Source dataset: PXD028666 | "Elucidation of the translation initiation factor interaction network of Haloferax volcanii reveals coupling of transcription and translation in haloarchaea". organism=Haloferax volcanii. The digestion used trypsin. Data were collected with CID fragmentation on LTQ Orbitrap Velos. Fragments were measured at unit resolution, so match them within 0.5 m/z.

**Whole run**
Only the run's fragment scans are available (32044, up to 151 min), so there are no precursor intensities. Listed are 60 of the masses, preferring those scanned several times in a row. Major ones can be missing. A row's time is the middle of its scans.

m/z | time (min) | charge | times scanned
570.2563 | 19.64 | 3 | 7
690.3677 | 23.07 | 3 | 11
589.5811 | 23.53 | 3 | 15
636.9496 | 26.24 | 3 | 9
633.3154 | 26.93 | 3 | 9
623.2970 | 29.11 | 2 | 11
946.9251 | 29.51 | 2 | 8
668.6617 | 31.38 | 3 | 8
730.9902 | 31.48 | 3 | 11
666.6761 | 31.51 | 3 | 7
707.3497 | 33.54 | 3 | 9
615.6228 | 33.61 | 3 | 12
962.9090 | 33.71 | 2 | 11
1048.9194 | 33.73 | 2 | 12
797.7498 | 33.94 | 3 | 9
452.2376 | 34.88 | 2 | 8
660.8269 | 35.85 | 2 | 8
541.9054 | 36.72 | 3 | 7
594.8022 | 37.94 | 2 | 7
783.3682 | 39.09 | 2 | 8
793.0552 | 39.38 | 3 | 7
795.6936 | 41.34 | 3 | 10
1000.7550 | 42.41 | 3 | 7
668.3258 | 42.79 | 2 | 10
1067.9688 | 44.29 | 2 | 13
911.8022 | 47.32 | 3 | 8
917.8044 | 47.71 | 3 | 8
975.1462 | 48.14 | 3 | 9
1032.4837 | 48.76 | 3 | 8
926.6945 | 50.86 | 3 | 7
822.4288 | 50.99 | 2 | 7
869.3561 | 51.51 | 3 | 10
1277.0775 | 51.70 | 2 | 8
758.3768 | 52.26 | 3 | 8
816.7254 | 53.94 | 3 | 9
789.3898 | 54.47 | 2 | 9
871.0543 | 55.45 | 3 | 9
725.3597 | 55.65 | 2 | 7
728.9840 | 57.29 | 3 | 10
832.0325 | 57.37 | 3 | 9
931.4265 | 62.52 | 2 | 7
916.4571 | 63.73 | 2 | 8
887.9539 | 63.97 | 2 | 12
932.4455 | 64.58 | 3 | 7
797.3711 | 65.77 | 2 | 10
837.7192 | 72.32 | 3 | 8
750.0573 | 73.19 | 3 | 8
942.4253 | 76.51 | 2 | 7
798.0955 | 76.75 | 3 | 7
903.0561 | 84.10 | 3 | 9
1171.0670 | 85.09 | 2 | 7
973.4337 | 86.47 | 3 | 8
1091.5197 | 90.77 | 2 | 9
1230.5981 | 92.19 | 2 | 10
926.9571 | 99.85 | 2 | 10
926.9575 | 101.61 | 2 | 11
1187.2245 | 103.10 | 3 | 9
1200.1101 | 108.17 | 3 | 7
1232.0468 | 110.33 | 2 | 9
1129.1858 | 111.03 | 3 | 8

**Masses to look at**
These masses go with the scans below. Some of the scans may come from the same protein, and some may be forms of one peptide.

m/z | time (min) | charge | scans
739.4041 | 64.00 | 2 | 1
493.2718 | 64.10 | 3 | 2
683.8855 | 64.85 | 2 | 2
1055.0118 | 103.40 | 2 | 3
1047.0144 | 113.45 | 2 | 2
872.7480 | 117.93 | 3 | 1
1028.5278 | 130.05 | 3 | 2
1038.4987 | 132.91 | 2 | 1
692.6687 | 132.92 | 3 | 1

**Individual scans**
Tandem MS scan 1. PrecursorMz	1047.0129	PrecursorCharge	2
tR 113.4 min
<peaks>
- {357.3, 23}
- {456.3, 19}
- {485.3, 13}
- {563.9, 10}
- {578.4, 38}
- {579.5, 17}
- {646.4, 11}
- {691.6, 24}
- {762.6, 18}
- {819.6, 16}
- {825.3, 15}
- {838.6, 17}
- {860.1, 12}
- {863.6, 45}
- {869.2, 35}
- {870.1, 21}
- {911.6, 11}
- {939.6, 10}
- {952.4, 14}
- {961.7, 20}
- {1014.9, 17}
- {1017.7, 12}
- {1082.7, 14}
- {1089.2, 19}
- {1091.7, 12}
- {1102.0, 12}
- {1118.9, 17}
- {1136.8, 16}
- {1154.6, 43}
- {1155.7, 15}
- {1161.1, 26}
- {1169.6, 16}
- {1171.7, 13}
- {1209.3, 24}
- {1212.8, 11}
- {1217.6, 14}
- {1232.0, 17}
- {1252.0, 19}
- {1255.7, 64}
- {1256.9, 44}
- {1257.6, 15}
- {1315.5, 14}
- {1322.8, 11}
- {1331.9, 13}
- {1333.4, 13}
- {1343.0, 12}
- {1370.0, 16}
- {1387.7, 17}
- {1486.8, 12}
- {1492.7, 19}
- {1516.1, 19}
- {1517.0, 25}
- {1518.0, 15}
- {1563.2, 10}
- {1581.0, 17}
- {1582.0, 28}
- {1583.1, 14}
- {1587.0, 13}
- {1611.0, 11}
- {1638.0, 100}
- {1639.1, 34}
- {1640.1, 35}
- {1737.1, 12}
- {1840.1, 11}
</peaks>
Matched peaks: 357.3 -> b3; 456.3 -> b4; 485.3 -> a5; 578.4 -> y6; 579.5 -> y6 iso1; 691.6 -> y7; 762.6 -> y8; 819.6 -> y16^2; 838.6 -> b8; 863.6 -> y9; 869.2 -> y17^2; 911.6 -> a9; 939.6 -> b9; 1154.6 -> y11; 1155.7 -> y11 iso1; 1212.8 -> b11-H2O; 1255.7 -> y12; 1256.9 -> y12 iso1; 1331.9 -> b12; 1581.0 -> y15; 1638.0 -> y16; 1639.1 -> y16 iso1; 1737.1 -> y17
Assignment: DLQVGPDITQYTALGGDMAK, probable
From: ArNOG04375 family protein (HVO_0421, D4GRW2)

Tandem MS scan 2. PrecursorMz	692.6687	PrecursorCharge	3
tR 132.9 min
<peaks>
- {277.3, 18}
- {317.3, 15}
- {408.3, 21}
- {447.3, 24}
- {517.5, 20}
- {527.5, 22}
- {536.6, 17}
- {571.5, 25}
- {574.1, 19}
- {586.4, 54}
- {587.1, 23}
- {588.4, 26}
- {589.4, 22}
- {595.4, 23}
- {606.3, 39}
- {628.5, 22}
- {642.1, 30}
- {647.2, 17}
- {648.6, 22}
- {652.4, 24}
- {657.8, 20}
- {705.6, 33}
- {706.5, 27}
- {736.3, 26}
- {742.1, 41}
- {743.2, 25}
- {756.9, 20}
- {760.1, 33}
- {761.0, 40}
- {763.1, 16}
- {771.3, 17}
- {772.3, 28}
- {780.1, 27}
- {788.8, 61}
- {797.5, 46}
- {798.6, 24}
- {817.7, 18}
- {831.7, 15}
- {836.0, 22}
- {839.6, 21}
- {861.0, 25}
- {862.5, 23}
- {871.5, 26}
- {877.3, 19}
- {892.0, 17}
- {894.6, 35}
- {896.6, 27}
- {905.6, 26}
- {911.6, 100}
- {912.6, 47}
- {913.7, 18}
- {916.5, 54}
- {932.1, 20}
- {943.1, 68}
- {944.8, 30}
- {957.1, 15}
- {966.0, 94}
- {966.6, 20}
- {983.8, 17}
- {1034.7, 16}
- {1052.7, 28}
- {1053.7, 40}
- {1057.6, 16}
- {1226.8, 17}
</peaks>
Matched peaks: 317.3 -> y3; 586.4 -> y10^2; 588.4 -> b6-H2O; 595.4 -> y5; 606.3 -> b6; 705.6 -> b7; 736.3 -> y13^2; 797.5 -> y7; 798.6 -> y7 iso1; 894.6 -> y8-NH3; 905.6 -> b9; 911.6 -> y8; 912.6 -> y8 iso1; 944.8 -> y17^2; 1034.7 -> b10-H2O; 1052.7 -> b10
Assignment: STFAQAVAEFLNDSDYAVK, confident
From: ArNOG04375 family protein (HVO_0421, D4GRW2)

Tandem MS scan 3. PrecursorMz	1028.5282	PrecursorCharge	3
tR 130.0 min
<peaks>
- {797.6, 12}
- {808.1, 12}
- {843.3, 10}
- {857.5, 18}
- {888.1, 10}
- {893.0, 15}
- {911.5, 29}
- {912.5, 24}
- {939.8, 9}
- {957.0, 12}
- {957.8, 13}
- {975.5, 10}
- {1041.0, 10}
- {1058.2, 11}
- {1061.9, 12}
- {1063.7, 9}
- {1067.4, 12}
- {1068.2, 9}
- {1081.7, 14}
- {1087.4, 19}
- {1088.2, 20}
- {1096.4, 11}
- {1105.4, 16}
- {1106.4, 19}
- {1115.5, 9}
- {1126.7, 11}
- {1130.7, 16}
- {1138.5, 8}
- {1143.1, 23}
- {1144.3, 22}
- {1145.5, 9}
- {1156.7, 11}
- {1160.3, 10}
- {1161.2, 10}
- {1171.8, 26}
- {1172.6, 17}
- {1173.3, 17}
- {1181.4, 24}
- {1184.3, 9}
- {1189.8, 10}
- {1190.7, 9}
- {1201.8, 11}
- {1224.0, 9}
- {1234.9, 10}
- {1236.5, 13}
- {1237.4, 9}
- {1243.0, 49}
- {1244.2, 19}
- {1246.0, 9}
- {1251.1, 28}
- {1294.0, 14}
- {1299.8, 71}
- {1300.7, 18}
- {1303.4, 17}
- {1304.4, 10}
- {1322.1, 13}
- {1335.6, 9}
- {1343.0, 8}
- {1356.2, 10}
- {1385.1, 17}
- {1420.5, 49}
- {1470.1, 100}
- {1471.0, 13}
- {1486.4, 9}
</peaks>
Matched peaks: 911.5 -> y8; 1087.4 -> b23^2; 1144.3 -> b24^2; 1171.8 -> y10; 1201.8 -> b25^2
Assignment: GVLIAGSPGAGKSTFAQAVAEFLNDSDYAVK, possible
From: ArNOG04375 family protein (HVO_0421, D4GRW2), if the peptide is right

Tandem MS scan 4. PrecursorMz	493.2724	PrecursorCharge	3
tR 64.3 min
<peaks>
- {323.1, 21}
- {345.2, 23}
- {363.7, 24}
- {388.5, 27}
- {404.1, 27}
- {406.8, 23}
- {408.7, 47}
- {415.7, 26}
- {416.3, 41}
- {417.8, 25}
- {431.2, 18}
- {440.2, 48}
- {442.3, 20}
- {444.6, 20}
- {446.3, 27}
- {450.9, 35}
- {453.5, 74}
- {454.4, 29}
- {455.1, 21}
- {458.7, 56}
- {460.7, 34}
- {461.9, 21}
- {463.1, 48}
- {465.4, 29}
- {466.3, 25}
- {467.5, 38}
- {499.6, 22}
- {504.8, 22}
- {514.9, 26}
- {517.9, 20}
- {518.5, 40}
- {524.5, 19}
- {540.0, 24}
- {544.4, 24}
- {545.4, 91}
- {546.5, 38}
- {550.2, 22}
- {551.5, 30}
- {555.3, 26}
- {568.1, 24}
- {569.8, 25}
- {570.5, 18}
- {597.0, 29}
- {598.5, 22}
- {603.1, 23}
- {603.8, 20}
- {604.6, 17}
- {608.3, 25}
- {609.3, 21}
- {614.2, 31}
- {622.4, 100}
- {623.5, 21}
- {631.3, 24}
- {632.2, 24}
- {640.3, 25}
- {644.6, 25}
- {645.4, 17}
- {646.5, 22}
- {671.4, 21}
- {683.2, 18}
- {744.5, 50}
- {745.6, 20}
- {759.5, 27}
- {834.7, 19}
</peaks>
Matched peaks: 345.2 -> y3; 416.3 -> y4; 417.8 -> b8^2; 467.5 -> b9^2; 518.5 -> y9^2; 545.4 -> y5; 546.5 -> y5 iso1; 671.4 -> b7
Assignment: AKGVSVEYVEAAVR, confident
From: ArNOG04375 family protein (HVO_0421, D4GRW2)

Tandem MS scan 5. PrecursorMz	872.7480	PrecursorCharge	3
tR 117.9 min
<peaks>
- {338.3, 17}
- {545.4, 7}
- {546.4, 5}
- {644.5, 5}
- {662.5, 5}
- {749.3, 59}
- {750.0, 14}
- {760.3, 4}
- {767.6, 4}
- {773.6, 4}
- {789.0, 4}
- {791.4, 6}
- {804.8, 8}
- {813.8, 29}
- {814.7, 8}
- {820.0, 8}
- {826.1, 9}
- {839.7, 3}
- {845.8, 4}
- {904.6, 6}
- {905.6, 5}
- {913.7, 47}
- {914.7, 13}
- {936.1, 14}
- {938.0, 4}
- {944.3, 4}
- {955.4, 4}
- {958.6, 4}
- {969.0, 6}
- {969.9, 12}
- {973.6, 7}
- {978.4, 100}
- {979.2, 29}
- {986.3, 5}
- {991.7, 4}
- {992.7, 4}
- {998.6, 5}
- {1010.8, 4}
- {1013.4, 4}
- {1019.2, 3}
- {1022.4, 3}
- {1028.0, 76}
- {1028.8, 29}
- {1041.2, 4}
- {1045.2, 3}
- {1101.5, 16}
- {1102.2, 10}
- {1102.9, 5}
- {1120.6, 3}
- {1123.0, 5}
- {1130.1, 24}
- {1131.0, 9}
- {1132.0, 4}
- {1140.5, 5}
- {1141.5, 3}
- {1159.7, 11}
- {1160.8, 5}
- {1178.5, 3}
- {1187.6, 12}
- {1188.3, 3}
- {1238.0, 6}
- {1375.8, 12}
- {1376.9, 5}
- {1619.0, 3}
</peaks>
Matched peaks: 338.3 -> y2; 662.5 -> b7; 749.3 -> y12^2; 791.4 -> b8; 813.8 -> y13^2; 913.7 -> y15^2; 973.6 -> b10-H2O; 978.4 -> y16^2; 991.7 -> b10; 1028.0 -> y17^2; 1101.5 -> y18^2; 1120.6 -> b11
Assignment: AATDGFVELSEPGMDIVQFRDYR, probable
From: ArNOG04375 family protein (HVO_0421, D4GRW2)

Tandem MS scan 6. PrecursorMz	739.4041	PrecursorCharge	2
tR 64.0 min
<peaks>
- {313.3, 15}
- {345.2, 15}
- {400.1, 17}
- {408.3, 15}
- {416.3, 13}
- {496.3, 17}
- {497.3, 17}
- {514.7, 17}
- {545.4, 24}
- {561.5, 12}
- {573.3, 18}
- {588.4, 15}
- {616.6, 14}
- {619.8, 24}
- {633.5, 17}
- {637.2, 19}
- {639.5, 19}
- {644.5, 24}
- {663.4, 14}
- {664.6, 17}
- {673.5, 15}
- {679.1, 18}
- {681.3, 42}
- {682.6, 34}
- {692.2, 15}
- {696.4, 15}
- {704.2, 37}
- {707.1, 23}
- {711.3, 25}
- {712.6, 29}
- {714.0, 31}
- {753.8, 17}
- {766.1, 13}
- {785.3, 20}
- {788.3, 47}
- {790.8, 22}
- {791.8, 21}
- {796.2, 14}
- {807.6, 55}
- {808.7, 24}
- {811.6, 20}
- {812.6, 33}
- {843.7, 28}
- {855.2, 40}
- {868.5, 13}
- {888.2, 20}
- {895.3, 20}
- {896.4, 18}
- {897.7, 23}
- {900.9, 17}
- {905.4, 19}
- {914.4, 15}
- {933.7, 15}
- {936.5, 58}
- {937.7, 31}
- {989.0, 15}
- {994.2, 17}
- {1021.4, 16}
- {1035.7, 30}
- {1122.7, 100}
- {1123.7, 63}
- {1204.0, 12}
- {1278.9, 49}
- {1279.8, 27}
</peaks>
Matched peaks: 416.3 -> y4; 545.4 -> y5; 644.5 -> y6; 704.2 -> y13^2; 807.6 -> y7; 808.7 -> y7 iso1; 933.7 -> b9; 936.5 -> y8; 937.7 -> y8 iso1; 1035.7 -> y9; 1122.7 -> y10; 1123.7 -> y10 iso1; 1278.9 -> y12; 1279.8 -> y12 iso1
Assignment: AKGVSVEYVEAAVR, confident
From: ArNOG04375 family protein (HVO_0421, D4GRW2)

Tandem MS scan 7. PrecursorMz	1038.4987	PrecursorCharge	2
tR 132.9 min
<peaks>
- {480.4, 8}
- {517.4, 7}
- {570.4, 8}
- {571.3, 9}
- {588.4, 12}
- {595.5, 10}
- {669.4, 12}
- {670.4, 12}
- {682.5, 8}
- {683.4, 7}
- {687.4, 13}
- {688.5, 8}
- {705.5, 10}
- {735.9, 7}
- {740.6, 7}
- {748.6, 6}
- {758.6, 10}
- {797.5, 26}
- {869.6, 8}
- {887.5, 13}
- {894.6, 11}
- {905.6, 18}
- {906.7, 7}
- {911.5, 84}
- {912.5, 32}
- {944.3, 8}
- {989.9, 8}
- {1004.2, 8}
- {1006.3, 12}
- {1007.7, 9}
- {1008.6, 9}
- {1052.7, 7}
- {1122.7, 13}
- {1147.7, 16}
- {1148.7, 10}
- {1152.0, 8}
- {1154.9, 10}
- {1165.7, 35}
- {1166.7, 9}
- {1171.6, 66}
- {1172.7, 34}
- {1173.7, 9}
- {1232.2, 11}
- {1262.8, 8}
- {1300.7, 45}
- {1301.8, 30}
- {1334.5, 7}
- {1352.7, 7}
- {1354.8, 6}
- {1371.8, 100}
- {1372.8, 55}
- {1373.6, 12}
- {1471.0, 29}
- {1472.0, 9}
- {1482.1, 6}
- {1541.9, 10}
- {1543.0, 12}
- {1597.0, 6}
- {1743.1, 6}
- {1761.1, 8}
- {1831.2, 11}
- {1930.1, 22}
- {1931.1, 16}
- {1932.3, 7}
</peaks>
Same neutral mass as scan 2, at another charge and at about the same time. The peaks in common include that scan's b7, b9, b10, y5, y7, y8 and y13^2.
Matched peaks: 480.4 -> y4; 517.4 -> b5-H2O; 588.4 -> b6-H2O; 595.5 -> y5; 682.5 -> y6; 687.4 -> b7-H2O; 705.5 -> b7; 735.9 -> y13^2; 748.6 -> a8; 758.6 -> b8-H2O; 797.5 -> y7; 887.5 -> b9-H2O; 894.6 -> y8-NH3; 905.6 -> b9; 906.7 -> b9 iso1; 911.5 -> y8; 912.5 -> y8 iso1; 1007.7 -> y9-NH3; 1052.7 -> b10; 1147.7 -> b11-H2O; 1165.7 -> b11; 1166.7 -> b11 iso1; 1171.6 -> y10; 1172.7 -> y10 iso1; 1262.8 -> b12-NH3; 1300.7 -> y11; 1301.8 -> y11 iso1; 1354.8 -> y12-NH3; 1371.8 -> y12; 1372.8 -> y12 iso1; 1471.0 -> y13; 1472.0 -> y13 iso1; 1482.1 -> b14; 1541.9 -> y14; 1543.0 -> y14 iso1; 1597.0 -> b15; 1743.1 -> b16-NH3; 1831.2 -> b17; 1930.1 -> b18; 1931.1 -> b18 iso1
Assignment: STFAQAVAEFLNDSDYAVK, confident
From: ArNOG04375 family protein (HVO_0421, D4GRW2)

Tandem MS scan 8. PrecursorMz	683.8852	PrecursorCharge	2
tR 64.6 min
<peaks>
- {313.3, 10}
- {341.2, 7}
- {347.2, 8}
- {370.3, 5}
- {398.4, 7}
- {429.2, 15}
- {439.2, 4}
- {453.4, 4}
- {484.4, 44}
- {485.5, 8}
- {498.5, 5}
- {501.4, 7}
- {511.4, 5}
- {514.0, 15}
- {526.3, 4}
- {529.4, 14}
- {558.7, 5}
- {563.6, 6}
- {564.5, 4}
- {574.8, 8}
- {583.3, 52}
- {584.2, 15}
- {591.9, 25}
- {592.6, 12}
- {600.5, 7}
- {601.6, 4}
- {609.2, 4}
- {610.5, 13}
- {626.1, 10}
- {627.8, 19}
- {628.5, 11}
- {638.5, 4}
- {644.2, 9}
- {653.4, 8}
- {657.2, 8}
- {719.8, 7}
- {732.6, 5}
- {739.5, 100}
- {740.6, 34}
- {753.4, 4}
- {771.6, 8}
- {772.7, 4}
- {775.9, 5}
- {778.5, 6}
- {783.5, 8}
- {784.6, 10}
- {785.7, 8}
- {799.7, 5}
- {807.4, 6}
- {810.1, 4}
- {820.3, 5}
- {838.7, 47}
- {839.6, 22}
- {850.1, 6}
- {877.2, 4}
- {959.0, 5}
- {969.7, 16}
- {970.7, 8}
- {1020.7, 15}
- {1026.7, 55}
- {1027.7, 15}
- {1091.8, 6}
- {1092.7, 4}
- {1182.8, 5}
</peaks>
Matched peaks: 313.3 -> a4; 347.2 -> y3; 398.4 -> b5; 484.4 -> y4; 485.5 -> y4 iso1; 501.4 -> a6; 511.4 -> b6-H2O; 514.0 -> y10^2; 529.4 -> b6; 563.6 -> y11^2; 583.3 -> y5; 584.2 -> y5 iso1; 591.9 -> y12^2; 600.5 -> a7; 610.5 -> b7-H2O; 627.8 -> y13^2; 628.5 -> b7; 739.5 -> y7; 740.6 -> y7 iso1; 784.6 -> b9; 838.7 -> y8; 839.6 -> y8 iso1; 969.7 -> y9; 970.7 -> y9 iso1; 1020.7 -> b11; 1026.7 -> y10; 1027.7 -> y10 iso1; 1091.8 -> b12; 1092.7 -> b12 iso1; 1182.8 -> y12
Assignment: LAGVGMVGVVHATR, confident
From: ArNOG04375 family protein (HVO_0421, D4GRW2)

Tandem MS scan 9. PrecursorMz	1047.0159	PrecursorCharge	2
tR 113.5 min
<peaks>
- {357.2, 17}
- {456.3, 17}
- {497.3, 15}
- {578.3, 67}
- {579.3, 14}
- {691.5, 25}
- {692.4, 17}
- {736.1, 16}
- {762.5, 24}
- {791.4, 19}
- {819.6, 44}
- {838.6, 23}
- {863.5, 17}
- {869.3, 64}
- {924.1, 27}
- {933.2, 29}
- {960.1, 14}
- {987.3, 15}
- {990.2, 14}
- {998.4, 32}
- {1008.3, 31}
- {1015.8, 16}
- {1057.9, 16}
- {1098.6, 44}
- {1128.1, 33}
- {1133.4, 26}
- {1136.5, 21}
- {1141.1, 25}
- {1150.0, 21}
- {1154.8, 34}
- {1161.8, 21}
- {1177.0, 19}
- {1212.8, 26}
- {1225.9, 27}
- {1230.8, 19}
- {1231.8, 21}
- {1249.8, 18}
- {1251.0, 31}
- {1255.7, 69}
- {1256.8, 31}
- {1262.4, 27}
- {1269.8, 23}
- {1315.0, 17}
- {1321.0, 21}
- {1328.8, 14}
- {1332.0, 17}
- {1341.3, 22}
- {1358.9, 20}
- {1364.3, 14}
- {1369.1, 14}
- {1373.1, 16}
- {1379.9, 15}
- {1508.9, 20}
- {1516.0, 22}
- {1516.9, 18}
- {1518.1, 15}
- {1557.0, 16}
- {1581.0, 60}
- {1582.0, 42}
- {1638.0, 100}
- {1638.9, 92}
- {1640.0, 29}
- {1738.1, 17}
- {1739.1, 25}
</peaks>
Same precursor as scan 1 and at about the same time. The peaks in common include scan 1's y8, y9, y11, y12, y15, y16, y16^2 and y17^2.
Matched peaks: 357.2 -> b3; 456.3 -> b4; 578.3 -> y6; 579.3 -> y6 iso1; 691.5 -> y7; 762.5 -> y8; 819.6 -> y16^2; 838.6 -> b8; 863.5 -> y9; 869.3 -> y17^2; 933.2 -> y18^2; 1154.8 -> y11; 1212.8 -> b11-H2O; 1230.8 -> b11; 1255.7 -> y12; 1256.8 -> y12 iso1; 1332.0 -> b12; 1516.0 -> b14; 1516.9 -> b14 iso1; 1581.0 -> y15; 1582.0 -> y15 iso1; 1638.0 -> y16; 1638.9 -> y16 iso1
Assignment: DLQVGPDITQYTALGGDMAK, confident
From: ArNOG04375 family protein (HVO_0421, D4GRW2)

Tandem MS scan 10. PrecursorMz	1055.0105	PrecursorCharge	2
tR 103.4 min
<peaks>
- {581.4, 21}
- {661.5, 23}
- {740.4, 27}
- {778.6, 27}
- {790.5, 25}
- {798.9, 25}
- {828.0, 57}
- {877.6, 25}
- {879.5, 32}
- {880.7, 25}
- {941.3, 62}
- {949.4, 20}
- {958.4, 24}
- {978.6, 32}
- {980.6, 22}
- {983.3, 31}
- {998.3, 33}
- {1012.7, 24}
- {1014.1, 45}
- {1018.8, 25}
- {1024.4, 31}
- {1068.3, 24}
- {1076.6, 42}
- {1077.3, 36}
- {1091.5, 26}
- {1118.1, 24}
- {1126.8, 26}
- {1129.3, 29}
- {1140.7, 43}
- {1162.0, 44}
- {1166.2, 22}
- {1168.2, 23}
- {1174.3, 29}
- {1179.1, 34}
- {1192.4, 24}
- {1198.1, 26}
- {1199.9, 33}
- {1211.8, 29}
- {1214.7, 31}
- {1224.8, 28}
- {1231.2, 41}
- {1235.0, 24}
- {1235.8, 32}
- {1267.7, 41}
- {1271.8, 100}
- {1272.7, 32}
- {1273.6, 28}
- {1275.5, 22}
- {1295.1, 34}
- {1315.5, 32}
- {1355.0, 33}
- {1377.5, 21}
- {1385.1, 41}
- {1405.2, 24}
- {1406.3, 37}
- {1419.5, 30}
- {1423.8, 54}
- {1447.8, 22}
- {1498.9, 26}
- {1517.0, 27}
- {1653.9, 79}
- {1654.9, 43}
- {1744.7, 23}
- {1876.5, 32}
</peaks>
Relative to scan 9, the neutral mass is about 15.99 Da heavier. Shifted by that mass, divided by the ion's charge: scan 9's y8 to 778.6, y9 to 879.5, y12 to 1271.8, y16 to 1653.9, y18^2 to 941.3.
Matched peaks: 778.6 -> y8; 798.9 -> y15^2; 879.5 -> y9; 941.3 -> y18^2; 1271.8 -> y12; 1272.7 -> y12 iso1; 1385.1 -> y13; 1498.9 -> b14-NH3; 1653.9 -> y16; 1654.9 -> y16 iso1
Assignment: DLQVGPDITQYTALGGDM[Oxidation]AK, probable
From: ArNOG04375 family protein (HVO_0421, D4GRW2)

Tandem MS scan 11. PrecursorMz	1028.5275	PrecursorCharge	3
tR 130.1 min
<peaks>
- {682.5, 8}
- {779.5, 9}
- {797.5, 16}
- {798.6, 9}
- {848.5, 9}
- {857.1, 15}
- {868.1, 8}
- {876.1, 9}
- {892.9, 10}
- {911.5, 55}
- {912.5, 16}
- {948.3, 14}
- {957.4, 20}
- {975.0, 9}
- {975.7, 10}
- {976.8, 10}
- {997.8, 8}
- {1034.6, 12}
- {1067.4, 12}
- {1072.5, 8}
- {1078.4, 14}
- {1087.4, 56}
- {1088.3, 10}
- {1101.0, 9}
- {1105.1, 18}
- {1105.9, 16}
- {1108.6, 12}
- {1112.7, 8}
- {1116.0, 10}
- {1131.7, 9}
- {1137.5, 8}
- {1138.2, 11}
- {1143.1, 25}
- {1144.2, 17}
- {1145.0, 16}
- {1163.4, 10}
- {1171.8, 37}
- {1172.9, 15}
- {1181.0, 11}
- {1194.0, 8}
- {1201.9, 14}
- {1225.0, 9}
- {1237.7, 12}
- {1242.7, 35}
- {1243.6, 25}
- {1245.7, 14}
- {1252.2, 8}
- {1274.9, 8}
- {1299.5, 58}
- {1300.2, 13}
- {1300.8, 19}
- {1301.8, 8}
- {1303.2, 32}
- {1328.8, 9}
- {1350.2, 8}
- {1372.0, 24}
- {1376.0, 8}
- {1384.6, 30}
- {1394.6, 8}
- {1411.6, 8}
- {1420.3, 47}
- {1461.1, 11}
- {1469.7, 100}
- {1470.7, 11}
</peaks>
Against scan 7, this peptide measures about 1007.58 Da heavier. Recurring here: scan 7's y6, y7, y8, y10, y11 and y12.
Matched peaks: 682.5 -> y6; 779.5 -> y7-H2O; 797.5 -> y7; 798.6 -> y7 iso1; 857.1 -> b19^2; 892.9 -> b20^2; 911.5 -> y8; 912.5 -> y8 iso1; 957.4 -> b21^2; 1078.4 -> b23-H2O^2; 1087.4 -> b23^2; 1171.8 -> y10; 1172.9 -> y10 iso1; 1201.9 -> b25^2; 1300.8 -> y11; 1301.8 -> y11 iso1; 1372.0 -> y12; 1384.6 -> b28^2; 1469.7 -> b30^2
Assignment: GVLIAGSPGAGKSTFAQAVAEFLNDSDYAVK, probable
From: ArNOG04375 family protein (HVO_0421, D4GRW2)

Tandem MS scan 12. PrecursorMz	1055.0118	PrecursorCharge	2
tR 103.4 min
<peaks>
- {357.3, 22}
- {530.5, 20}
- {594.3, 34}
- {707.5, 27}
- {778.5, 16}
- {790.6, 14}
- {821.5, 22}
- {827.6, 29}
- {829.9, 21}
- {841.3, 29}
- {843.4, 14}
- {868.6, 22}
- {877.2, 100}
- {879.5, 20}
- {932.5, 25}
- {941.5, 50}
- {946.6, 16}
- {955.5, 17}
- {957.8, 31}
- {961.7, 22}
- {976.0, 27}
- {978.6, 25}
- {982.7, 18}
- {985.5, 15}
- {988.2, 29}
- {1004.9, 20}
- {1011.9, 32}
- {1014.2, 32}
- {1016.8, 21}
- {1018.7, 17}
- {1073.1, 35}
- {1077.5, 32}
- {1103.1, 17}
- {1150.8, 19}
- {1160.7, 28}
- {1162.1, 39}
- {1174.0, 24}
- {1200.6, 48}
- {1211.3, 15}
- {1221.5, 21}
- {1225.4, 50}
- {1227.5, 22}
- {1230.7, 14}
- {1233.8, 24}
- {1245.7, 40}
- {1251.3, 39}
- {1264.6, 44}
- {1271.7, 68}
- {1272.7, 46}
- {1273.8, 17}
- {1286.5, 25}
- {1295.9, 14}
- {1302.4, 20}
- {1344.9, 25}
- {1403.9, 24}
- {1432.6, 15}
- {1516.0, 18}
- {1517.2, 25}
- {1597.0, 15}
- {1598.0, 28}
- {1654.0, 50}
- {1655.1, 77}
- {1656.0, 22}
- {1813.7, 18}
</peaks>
The same precursor as scan 10 and at about the same time. The peaks in common include scan 10's y8, y9, y12 and y16.
Matched peaks: 357.3 -> b3; 594.3 -> y6; 707.5 -> y7 or b7-H2O; 778.5 -> y8; 821.5 -> b8-NH3; 827.6 -> y16^2; 877.2 -> y17^2; 879.5 -> y9; 1230.7 -> b11; 1271.7 -> y12; 1272.7 -> y12 iso1; 1516.0 -> b14; 1597.0 -> y15; 1654.0 -> y16
Assignment: DLQVGPDITQYTALGGDM[Oxidation]AK, probable
From: ArNOG04375 family protein (HVO_0421, D4GRW2)

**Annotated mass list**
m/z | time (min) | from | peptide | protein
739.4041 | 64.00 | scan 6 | AKGVSVEYVEAAVR | ArNOG04375 family protein (D4GRW2)
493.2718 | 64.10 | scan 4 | AKGVSVEYVEAAVR | ArNOG04375 family protein (D4GRW2)
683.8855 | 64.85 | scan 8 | LAGVGMVGVVHATR | ArNOG04375 family protein (D4GRW2)
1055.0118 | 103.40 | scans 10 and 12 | DLQVGPDITQYTALGGDM[Oxidation]AK | ArNOG04375 family protein (D4GRW2)
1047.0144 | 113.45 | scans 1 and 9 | DLQVGPDITQYTALGGDMAK | ArNOG04375 family protein (D4GRW2)
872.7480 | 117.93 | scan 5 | AATDGFVELSEPGMDIVQFRDYR | ArNOG04375 family protein (D4GRW2)
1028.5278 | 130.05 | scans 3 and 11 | GVLIAGSPGAGKSTFAQAVAEFLNDSDYAVK | ArNOG04375 family protein (D4GRW2)
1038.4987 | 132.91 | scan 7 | STFAQAVAEFLNDSDYAVK | ArNOG04375 family protein (D4GRW2)
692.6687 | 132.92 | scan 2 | STFAQAVAEFLNDSDYAVK | ArNOG04375 family protein (D4GRW2)

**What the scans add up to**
- Scans 1, 2, 4, 5, 6, 7, 8, 9, 10, 11 and 12: 6 peptides of ArNOG04375 family protein (HVO_0421, D4GRW2). These scans cover residues 119-132, 196-218, 262-292, 299-318 and 350-363 of its 626 residues. Scan 3 may belong here too.